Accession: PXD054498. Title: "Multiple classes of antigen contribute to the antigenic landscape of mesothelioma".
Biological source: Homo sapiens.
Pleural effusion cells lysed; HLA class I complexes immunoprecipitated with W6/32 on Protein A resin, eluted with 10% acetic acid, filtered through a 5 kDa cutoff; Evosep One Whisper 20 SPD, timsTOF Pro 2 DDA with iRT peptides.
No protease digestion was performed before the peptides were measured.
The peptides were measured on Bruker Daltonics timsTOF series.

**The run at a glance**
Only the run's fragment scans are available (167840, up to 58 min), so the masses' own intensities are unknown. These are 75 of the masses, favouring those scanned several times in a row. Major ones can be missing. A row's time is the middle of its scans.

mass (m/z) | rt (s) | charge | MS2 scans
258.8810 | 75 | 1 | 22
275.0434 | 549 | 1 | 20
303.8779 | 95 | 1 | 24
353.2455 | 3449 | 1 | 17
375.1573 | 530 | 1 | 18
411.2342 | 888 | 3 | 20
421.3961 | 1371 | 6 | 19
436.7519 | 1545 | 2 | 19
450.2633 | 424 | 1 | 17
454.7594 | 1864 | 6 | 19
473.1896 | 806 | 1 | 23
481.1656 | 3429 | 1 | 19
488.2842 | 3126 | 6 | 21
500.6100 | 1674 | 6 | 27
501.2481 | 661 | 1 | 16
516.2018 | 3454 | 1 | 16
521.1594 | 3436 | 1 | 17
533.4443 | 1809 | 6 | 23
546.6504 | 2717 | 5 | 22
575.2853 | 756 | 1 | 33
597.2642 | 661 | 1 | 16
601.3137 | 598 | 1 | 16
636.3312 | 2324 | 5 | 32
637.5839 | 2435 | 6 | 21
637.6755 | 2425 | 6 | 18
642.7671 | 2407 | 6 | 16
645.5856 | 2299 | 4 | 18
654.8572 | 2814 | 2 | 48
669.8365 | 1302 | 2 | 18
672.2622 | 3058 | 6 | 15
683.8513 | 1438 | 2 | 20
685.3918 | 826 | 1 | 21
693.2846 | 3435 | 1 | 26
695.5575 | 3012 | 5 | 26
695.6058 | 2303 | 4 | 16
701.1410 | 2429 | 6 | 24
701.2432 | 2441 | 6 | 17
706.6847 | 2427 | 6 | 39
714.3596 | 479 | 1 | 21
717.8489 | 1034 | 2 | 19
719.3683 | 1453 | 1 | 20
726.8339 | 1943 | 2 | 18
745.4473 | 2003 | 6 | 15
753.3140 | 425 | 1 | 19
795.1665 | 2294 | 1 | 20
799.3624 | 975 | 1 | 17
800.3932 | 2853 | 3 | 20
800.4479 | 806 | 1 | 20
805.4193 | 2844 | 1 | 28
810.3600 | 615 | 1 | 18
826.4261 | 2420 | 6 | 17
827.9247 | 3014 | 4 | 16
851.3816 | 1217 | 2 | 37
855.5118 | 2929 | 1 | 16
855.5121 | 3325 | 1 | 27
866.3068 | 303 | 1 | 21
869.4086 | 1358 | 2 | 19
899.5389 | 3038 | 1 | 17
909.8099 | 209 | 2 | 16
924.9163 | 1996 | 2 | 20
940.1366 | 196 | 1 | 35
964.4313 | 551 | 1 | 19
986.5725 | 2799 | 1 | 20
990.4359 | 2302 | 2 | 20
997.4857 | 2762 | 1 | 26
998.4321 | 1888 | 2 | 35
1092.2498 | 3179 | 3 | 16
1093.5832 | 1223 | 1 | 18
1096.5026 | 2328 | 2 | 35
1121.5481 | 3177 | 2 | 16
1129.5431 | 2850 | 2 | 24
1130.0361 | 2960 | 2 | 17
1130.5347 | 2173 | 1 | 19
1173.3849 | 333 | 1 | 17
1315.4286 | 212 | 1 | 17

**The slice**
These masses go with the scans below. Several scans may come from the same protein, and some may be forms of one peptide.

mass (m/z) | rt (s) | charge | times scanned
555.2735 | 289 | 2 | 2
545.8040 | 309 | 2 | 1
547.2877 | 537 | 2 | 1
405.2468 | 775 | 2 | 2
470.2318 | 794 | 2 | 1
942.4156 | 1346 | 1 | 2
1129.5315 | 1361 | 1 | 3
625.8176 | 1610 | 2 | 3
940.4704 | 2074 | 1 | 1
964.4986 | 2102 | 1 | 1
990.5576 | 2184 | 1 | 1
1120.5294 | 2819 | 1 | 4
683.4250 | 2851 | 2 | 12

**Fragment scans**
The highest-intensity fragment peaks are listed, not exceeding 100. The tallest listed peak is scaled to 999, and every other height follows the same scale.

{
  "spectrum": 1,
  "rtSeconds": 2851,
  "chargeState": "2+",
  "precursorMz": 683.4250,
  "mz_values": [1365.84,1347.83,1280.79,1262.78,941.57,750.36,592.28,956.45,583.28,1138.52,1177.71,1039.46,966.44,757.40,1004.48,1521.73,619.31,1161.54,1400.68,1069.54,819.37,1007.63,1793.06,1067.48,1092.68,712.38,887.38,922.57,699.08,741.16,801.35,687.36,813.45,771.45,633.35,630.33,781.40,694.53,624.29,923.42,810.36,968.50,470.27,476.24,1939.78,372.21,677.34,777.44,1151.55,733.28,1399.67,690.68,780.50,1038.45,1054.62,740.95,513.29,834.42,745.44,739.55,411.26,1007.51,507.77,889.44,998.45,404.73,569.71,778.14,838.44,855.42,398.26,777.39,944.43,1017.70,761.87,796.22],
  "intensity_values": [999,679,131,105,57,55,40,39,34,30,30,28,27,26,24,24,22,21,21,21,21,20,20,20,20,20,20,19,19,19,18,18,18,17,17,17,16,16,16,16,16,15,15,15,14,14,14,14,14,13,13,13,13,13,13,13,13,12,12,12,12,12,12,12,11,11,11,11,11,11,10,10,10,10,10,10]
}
Ion assignments: nothing assigned
Suggested sequence: no confident match

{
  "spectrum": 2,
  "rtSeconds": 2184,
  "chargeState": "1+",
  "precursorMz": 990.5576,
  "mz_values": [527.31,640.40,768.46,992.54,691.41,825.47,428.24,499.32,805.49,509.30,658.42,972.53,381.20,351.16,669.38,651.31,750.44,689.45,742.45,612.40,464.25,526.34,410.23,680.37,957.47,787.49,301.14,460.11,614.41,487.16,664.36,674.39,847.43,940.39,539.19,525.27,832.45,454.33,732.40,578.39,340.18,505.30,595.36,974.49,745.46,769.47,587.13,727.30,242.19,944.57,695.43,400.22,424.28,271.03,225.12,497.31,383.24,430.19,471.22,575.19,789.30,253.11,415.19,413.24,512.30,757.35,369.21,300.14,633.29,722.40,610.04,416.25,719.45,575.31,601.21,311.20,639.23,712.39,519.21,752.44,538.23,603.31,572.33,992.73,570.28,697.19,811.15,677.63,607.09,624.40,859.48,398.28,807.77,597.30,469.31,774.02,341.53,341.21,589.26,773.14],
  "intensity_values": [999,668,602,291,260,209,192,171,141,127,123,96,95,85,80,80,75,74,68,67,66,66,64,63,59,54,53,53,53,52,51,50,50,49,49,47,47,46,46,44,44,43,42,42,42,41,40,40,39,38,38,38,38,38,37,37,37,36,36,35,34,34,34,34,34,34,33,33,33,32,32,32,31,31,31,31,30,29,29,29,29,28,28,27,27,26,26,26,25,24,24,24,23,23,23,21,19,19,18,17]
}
Ion assignments: 527.31 b5, 640.40 b6, 768.46 b7, 691.41 y6, 825.47 b8, 428.24 b4, 499.32 a5, 509.30 b5-H2O, 972.53 prec-H2O, 351.16 y3, 750.44 b7-H2O, 612.40 a6, 464.25 y4, 410.23 b4-H2O, 787.49 y7-NH3, 674.39 y6-NH3, 454.33 internal-IKVL, 769.47 b7 isotope, 242.19 internal-IK, 300.14 b3, 469.31 internal-KVLQ, 341.21 internal-VLQ
Suggested sequence: GEIKVLQGF
Confidence in the match: 99%
Competing matches: none close
Source protein: Golgi-associated PDZ and coiled-coil motif-containing protein (GOPC, Q9HD26)

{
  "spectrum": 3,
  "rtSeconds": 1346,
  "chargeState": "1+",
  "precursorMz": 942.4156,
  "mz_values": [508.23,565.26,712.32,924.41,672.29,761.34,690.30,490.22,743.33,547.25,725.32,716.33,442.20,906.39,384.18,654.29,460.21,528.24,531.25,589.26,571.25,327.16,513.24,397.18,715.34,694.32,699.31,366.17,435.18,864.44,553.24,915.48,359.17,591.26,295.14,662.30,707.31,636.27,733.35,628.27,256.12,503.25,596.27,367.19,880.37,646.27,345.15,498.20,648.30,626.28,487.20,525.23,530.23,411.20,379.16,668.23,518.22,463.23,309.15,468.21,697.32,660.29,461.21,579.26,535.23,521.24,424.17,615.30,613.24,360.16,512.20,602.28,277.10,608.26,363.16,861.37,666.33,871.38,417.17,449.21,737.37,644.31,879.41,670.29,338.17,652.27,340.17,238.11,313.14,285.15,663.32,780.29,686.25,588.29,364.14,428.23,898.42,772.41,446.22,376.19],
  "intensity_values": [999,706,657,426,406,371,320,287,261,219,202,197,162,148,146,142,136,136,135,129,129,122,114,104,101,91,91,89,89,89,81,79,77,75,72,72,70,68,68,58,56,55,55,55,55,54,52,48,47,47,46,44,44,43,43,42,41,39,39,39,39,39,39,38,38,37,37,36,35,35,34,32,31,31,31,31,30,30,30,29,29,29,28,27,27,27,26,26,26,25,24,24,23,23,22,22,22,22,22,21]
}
Ion assignments: 508.23 y5, 565.26 y6, 712.32 y7, 924.41 prec-H2O, 672.29 b7-H2O, 761.34 b8, 690.30 b7, 490.22 y5-H2O, 743.33 b8-H2O, 547.25 y6-H2O, 589.26 b6, 571.25 b6-H2O, 327.16 internal-PGTA, 694.32 y7-H2O, 435.18 b4, 359.17 internal-FGPG, 662.30 a7, 733.35 a8, 256.12 internal-PGT, 417.17 b4-H2O, 313.14 internal-GPGT, 663.32 a7 isotope
Suggested sequence: TEFGPGTAY
Confidence in the match: 99%
Competing matches: none close
Source protein: Endophilin-B1 (SH3GLB1, Q9Y371)

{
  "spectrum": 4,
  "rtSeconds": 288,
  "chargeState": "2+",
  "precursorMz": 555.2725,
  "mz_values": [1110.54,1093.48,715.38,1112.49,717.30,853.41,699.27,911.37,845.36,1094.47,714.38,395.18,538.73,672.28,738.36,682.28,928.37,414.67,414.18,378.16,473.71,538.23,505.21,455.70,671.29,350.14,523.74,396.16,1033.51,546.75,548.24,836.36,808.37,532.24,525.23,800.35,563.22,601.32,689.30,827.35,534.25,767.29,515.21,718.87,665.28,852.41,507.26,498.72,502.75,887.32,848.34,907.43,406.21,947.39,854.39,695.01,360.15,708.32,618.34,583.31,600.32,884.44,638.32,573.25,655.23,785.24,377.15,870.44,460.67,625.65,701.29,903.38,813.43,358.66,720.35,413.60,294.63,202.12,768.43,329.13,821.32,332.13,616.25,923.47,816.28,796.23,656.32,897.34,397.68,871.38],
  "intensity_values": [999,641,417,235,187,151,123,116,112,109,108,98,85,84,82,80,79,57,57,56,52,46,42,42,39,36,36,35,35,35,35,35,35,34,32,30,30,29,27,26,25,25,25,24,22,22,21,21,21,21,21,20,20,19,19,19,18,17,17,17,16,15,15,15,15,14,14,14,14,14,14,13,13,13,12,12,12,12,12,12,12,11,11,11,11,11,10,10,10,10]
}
Ion assignments: nothing assigned
Suggested sequence: not identified

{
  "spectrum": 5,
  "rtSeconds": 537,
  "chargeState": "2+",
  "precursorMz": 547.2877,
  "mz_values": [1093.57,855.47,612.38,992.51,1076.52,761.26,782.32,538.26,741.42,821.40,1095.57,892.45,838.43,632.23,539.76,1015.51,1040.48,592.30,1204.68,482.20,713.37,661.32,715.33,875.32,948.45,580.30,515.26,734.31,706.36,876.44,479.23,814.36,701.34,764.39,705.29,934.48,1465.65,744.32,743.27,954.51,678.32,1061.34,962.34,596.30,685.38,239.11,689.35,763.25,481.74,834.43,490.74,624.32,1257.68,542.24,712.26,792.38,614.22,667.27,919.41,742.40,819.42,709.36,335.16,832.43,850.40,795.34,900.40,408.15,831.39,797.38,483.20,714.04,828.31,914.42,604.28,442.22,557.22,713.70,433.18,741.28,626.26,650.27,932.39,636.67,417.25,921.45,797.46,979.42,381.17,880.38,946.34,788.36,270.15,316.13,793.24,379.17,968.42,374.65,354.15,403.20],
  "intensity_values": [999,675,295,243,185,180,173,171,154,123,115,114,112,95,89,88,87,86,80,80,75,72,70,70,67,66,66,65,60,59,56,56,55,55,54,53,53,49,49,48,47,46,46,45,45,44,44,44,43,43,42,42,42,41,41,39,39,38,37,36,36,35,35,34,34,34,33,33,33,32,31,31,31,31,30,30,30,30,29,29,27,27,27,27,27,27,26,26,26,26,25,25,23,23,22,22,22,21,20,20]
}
Ion assignments: 1093.57 prec, 855.47 y7, 612.38 y5, 992.51 y8, 741.42 y6, 838.43 y7-NH3, 482.20 b4, 678.32 b6, 239.11 b2, 481.74 b8(2+), 834.43 b7, 335.16 b3-H2O, 483.20 b4 isotope
Suggested sequence: THNEPVRQL
Confidence in the match: 99%
Competing matches: none close
Source protein: Exopolyphosphatase PRUNE1 (PRUNE1, Q86TP1)

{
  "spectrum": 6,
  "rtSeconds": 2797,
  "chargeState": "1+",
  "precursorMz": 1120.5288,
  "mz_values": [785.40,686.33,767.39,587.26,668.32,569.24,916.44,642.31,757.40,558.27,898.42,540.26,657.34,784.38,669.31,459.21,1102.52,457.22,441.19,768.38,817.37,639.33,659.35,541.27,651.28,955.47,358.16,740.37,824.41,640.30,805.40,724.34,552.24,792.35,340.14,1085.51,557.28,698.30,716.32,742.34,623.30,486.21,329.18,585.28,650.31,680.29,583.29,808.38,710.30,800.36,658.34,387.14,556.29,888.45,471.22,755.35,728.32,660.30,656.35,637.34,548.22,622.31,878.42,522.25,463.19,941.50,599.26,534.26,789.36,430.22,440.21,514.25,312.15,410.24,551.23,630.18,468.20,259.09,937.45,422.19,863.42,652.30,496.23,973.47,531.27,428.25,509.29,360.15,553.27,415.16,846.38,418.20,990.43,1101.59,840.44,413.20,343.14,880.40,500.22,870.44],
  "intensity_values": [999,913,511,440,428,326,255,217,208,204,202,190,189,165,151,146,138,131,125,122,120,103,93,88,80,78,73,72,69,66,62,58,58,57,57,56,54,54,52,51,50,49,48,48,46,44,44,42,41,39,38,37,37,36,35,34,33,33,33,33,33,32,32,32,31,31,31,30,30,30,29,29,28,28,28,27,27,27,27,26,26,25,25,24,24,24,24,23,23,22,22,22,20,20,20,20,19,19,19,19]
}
Ion assignments: 785.40 b7, 686.33 b6, 767.39 b7-H2O, 587.26 b5, 668.32 b6-H2O, 569.24 b5-H2O, 916.44 b8, 757.40 a7, 898.42 b8-H2O, 669.31 b6-NH3, 459.21 internal-TVEE, 1102.52 prec-H2O, 457.22 internal-VEEV, 441.19 b4-NH3, 768.38 b7-NH3, 358.16 internal-VEE, 792.35 y6, 329.18 b3, 658.34 a6, 888.45 a8, 534.26 y4, 440.21 b4-H2O, 259.09 internal-EE
Suggested sequence: QTVEEVVMW
Confidence in the match: 99%
Competing matches: none close
Source protein: E3 ubiquitin-protein ligase AMFR (AMFR, Q9UKV5)

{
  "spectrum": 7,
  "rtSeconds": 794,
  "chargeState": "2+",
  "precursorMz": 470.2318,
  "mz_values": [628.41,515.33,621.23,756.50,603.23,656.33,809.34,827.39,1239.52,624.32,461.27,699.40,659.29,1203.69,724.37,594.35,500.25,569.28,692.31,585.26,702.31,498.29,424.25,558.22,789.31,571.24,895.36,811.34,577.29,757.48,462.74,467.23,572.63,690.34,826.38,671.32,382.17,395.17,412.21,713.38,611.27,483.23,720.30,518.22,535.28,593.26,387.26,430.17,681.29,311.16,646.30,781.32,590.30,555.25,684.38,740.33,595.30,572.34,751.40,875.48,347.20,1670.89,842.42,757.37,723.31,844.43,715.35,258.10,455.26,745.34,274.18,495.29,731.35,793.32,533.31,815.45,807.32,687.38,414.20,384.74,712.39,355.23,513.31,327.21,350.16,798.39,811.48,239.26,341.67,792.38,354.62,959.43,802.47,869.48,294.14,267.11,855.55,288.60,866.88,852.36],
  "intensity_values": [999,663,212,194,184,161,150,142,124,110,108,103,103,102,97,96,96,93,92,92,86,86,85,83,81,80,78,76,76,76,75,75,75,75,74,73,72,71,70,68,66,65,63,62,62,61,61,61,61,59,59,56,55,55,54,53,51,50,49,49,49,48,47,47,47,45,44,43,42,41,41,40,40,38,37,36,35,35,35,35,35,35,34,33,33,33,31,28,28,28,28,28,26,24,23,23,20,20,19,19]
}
Ion assignments: nothing assigned
Suggested sequence: no reliable match

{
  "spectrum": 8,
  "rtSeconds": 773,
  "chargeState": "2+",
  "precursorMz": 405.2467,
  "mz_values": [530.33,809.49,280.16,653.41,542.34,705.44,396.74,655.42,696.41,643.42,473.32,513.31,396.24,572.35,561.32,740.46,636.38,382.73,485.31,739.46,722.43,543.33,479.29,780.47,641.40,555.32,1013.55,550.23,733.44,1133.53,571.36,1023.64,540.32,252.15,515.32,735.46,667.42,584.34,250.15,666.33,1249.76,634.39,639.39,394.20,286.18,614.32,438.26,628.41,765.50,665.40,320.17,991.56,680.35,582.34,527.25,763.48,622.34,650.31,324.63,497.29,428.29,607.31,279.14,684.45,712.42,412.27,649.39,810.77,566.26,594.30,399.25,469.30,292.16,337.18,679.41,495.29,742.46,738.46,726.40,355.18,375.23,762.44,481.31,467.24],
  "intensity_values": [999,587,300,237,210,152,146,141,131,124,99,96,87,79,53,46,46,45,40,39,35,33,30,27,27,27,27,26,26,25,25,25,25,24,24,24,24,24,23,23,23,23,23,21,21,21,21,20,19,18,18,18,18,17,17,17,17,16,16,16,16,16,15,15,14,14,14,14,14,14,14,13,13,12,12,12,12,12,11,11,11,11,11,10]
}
Ion assignments: nothing assigned
Suggested sequence: no confident match

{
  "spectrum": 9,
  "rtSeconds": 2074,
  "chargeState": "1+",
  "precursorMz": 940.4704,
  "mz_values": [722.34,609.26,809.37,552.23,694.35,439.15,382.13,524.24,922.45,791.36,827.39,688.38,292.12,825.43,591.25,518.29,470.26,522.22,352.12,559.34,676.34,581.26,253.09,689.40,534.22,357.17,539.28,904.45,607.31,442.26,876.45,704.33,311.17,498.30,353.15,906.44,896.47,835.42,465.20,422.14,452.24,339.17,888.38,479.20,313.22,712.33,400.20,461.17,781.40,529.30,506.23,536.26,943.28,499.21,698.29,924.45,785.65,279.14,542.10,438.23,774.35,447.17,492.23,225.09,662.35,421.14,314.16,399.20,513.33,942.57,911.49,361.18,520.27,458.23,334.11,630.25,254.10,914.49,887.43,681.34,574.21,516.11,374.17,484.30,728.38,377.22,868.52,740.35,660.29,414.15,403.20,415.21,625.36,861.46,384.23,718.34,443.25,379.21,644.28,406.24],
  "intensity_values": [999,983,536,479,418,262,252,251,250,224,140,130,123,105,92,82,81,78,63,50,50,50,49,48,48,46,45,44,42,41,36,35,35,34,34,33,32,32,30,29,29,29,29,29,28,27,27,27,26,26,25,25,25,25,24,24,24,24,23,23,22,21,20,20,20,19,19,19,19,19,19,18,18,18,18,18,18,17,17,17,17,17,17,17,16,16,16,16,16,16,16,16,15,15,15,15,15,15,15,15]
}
Ion assignments: 722.34 b7, 609.26 b6, 809.37 b8, 552.23 b5, 694.35 a7, 439.15 b4, 382.13 b3, 524.24 a5, 922.45 prec-H2O, 791.36 b8-H2O, 688.38 y7, 825.43 y8, 591.25 b6-H2O, 559.34 y6, 581.26 a6, 253.09 b2, 689.40 y7 isotope, 534.22 b5-H2O, 357.17 internal-EGLG, 704.33 b7-H2O, 225.09 a2, 421.14 b4-H2O, 484.30 y5-H2O
Suggested sequence: DHEGLGISI
Confidence in the match: 99%
Competing matches: none close
Source protein: Golgi-associated PDZ and coiled-coil motif-containing protein (GOPC, Q9HD26)

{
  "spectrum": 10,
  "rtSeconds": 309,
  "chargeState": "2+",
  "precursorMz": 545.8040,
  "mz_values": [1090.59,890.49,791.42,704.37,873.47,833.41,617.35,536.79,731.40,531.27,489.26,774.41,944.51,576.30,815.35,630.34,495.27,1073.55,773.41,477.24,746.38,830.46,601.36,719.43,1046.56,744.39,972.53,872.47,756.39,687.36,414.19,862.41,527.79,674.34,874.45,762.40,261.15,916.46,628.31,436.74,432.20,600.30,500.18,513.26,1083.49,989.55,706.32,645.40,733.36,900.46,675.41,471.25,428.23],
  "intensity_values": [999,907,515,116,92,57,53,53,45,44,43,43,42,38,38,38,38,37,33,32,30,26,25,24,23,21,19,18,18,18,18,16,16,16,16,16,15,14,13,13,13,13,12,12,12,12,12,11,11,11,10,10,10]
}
Ion assignments: 1090.59 prec, 890.49 y8, 791.42 y7, 704.37 y6, 873.47 y8-NH3, 617.35 y5, 536.79 prec-H2O(2+), 731.40 b7, 489.26 y4, 774.41 y7-NH3, 944.51 b9, 495.27 y9(2+), 773.41 y7-H2O, 830.46 b8, 972.53 y9-NH3, 872.47 y8-H2O, 687.36 y6-NH3, 261.15 y2, 436.74 y8-H2O(2+), 432.20 internal-SSKE, 989.55 y9, 471.25 y4-H2O
Suggested sequence: TVVSSKEVNK
Confidence in the match: 99%
Competing matches: none close
Source protein: Signal recognition particle 14 kDa protein (SRP14, P37108)

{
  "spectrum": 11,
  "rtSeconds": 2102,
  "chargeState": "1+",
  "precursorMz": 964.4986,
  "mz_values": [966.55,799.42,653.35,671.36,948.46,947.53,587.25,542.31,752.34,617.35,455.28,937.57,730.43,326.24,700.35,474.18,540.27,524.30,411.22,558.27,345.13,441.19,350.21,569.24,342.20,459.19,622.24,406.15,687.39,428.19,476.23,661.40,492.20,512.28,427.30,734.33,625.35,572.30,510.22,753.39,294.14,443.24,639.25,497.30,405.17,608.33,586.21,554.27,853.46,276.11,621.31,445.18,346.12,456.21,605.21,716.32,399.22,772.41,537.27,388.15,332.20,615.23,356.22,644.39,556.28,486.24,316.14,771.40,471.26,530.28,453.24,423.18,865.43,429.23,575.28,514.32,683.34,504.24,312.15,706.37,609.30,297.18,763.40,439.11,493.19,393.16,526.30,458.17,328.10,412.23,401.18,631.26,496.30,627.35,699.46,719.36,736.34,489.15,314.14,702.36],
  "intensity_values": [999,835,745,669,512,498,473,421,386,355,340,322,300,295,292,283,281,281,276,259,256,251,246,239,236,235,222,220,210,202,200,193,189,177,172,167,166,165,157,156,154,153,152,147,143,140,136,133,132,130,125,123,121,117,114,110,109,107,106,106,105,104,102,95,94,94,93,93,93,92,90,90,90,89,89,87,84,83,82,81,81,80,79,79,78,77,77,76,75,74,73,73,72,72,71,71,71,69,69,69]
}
Ion assignments: 799.42 b7, 653.35 b6-H2O, 671.36 b6, 542.31 b5, 752.34 y6, 455.28 b4, 326.24 b3, 474.18 internal-ESEQ, 524.30 b5-H2O, 345.13 internal-SEQ, 622.24 y5-NH3, 492.20 y4-H2O, 734.33 y6-H2O, 510.22 y4, 294.14 y2, 443.24 internal-LLES, 639.25 y5, 405.17 y3-H2O, 346.12 internal-ESE, 356.22 internal-LLE, 423.18 y3, 865.43 y7, 514.32 a5, 493.19 y4-NH3
Suggested sequence: VLLESEQF
Confidence in the match: 99%
Competing matches: none close
Source protein: Signal recognition particle 14 kDa protein (SRP14, P37108)

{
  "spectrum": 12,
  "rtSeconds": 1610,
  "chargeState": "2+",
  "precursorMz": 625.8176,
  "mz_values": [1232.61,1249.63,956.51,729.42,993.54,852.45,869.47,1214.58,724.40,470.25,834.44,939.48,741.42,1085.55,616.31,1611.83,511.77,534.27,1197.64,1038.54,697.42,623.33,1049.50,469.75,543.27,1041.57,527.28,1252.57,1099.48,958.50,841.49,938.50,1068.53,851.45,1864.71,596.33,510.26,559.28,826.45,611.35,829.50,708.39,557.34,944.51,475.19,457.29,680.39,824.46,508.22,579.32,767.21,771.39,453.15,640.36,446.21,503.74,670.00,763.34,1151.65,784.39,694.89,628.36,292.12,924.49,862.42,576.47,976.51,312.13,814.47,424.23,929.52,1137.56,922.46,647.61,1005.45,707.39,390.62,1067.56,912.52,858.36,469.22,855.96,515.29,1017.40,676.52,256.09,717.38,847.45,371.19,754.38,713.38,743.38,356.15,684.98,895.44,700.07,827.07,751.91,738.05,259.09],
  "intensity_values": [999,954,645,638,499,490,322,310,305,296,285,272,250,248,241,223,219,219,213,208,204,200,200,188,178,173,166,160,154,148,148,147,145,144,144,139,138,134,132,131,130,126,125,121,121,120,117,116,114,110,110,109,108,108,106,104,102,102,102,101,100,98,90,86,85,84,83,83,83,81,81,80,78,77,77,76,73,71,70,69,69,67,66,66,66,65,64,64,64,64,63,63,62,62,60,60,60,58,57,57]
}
Ion assignments: 956.51 b8, 993.54 y8, 852.45 b7-NH3, 869.47 b7, 724.40 b6-NH3, 470.25 b8-NH3(2+), 939.48 b8-NH3, 741.42 b6, 1085.55 b9, 534.27 b9-H2O(2+), 623.33 b5-NH3, 469.75 b8-H2O(2+), 543.27 b9(2+), 527.28 b4, 841.49 a7, 938.50 b8-H2O, 1068.53 b9-NH3, 851.45 b7-H2O, 510.26 b4-NH3, 640.36 b5, 862.42 y7-H2O, 976.51 y8-NH3, 1067.56 b9-H2O, 371.19 b3
Suggested sequence: QELRITQSEF
Confidence in the match: 99%
Competing matches: none close
Source protein: Endophilin-B1 (SH3GLB1, Q9Y371)

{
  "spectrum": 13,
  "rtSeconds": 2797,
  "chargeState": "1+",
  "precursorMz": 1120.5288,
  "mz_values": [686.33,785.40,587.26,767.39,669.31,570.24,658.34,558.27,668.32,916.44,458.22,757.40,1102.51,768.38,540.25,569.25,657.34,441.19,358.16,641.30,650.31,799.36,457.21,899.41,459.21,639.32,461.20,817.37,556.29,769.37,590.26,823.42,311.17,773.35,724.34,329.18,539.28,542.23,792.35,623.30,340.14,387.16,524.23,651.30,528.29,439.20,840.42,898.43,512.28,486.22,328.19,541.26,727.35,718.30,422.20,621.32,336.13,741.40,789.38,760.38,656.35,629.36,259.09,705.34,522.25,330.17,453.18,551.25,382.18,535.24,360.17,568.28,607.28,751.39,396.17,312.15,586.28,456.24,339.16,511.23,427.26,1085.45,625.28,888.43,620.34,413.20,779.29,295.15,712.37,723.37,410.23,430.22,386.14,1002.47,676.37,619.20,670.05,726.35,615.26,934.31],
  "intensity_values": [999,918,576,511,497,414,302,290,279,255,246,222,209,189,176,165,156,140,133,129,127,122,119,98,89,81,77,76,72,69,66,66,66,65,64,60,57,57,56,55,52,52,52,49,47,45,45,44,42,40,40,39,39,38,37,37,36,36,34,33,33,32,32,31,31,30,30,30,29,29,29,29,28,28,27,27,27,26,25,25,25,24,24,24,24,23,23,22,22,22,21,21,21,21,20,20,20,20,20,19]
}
Same precursor as scan 6 and at about the same time. Recurring here: scan 6's b3, b5, b6, b7, b8 and y6.
Ion assignments: 686.33 b6, 785.40 b7, 587.26 b5, 767.39 b7-H2O, 669.31 b6-NH3, 570.24 b5-NH3, 658.34 a6, 668.32 b6-H2O, 916.44 b8, 458.22 b4, 757.40 a7, 1102.51 prec-H2O, 768.38 b7-H2O isotope, 569.25 b5-H2O, 441.19 b4-NH3, 358.16 internal-VEE, 899.41 b8-NH3, 459.21 internal-TVEE, 329.18 b3, 792.35 y6, 340.14 internal-VEE-H2O, 898.43 b8-H2O, 328.19 internal-EVV, 336.13 y2, 259.09 internal-EE, 888.43 a8
Suggested sequence: QTVEEVVMW
Confidence in the match: 99%
Competing matches: none close
Source protein: E3 ubiquitin-protein ligase AMFR (AMFR, Q9UKV5)

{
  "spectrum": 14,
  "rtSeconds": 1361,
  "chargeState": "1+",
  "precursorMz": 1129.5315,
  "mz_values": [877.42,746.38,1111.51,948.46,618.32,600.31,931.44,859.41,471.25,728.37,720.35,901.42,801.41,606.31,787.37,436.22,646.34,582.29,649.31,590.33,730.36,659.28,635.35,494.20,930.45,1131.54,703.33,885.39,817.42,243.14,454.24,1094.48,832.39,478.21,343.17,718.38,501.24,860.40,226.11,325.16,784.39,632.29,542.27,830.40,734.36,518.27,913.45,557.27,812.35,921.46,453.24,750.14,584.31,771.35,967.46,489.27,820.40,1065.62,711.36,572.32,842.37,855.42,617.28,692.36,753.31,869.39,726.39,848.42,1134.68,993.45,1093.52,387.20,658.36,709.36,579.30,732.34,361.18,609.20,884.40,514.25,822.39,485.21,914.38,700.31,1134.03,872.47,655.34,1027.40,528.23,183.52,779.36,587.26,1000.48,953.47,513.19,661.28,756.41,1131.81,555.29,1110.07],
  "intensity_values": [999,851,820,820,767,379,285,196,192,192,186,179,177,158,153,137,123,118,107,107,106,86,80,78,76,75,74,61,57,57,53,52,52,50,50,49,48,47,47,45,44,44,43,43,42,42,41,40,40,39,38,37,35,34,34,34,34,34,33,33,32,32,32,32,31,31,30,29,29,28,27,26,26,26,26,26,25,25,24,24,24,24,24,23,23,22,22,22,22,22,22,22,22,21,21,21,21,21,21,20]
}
Ion assignments: 877.42 b7, 746.38 b6, 1111.51 prec-H2O, 948.46 b8, 618.32 b5, 600.31 b5-H2O, 931.44 b8-NH3, 859.41 b7-H2O, 471.25 b4, 728.37 b6-H2O, 901.42 y7, 787.37 y6, 590.33 a5, 659.28 y5, 494.20 y4-H2O, 930.45 b8-H2O, 243.14 internal-NK, 454.24 b4-NH3, 478.21 internal-FQMA, 343.17 b3, 718.38 a6, 860.40 b7-NH3, 518.27 internal-NKFQ, 453.24 b4-H2O, 489.27 internal-VNKF, 884.40 y7-NH3, 1000.48 y8
Suggested sequence: EVNKFQMAY
Confidence in the match: 99%
Competing matches: none close
Source protein: Signal recognition particle 14 kDa protein (SRP14, P37108)

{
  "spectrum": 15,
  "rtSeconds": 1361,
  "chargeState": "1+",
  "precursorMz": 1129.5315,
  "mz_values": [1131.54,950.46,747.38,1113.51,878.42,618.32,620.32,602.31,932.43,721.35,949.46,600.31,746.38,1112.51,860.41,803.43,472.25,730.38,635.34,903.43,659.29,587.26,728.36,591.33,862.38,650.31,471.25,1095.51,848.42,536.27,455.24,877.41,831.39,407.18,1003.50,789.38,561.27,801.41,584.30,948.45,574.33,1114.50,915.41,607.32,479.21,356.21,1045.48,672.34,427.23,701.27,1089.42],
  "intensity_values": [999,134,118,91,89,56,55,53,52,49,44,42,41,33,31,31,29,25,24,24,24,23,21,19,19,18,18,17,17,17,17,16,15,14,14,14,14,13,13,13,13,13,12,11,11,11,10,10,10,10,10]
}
The same precursor as scan 14 and at about the same time. The peaks in common include scan 14's b4, b5, b6, b7, b8 and y5.
Ion assignments: 618.32 b5, 600.31 b5-H2O, 746.38 b6, 1112.51 prec-NH3, 659.29 y5, 728.36 b6-H2O, 471.25 b4, 877.41 b7, 948.45 b8
Suggested sequence: EVNKFQMAY
Confidence in the match: 90%
Competing matches: none close
Source protein: Signal recognition particle 14 kDa protein (SRP14, P37108)

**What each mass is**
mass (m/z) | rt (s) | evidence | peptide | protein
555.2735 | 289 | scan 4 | unassigned | -
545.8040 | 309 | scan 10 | TVVSSKEVNK | SRP14
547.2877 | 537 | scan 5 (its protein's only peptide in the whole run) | THNEPVRQL | PRUNE1 (rests on one peptide)
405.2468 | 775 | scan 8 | unassigned | -
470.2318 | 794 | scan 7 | unassigned | -
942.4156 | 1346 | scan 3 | TEFGPGTAY | SH3GLB1
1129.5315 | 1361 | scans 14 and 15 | EVNKFQMAY | SRP14
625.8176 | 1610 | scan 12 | QELRITQSEF | SH3GLB1
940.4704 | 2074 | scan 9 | DHEGLGISI | GOPC
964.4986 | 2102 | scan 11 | VLLESEQF | SRP14
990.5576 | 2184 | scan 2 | GEIKVLQGF | GOPC
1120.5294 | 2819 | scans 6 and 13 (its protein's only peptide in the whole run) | QTVEEVVMW | AMFR (rests on one peptide)
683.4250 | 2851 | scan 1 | unassigned | -

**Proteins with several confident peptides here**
- Scans 2 and 9: 2 peptides of Golgi-associated PDZ and coiled-coil motif-containing protein (GOPC, Q9HD26). These scans cover residues 295-303 and 413-421 of its 462 residues.
- Scans 3 and 12: 2 peptides of Endophilin-B1 (SH3GLB1, Q9Y371). These scans cover residues 106-114 and 193-202 of its 365 residues.
- Scans 10, 11, 14 and 15: 3 peptides of Signal recognition particle 14 kDa protein (SRP14, P37108). These scans cover residues 2-9 and 69-83 of its 136 residues.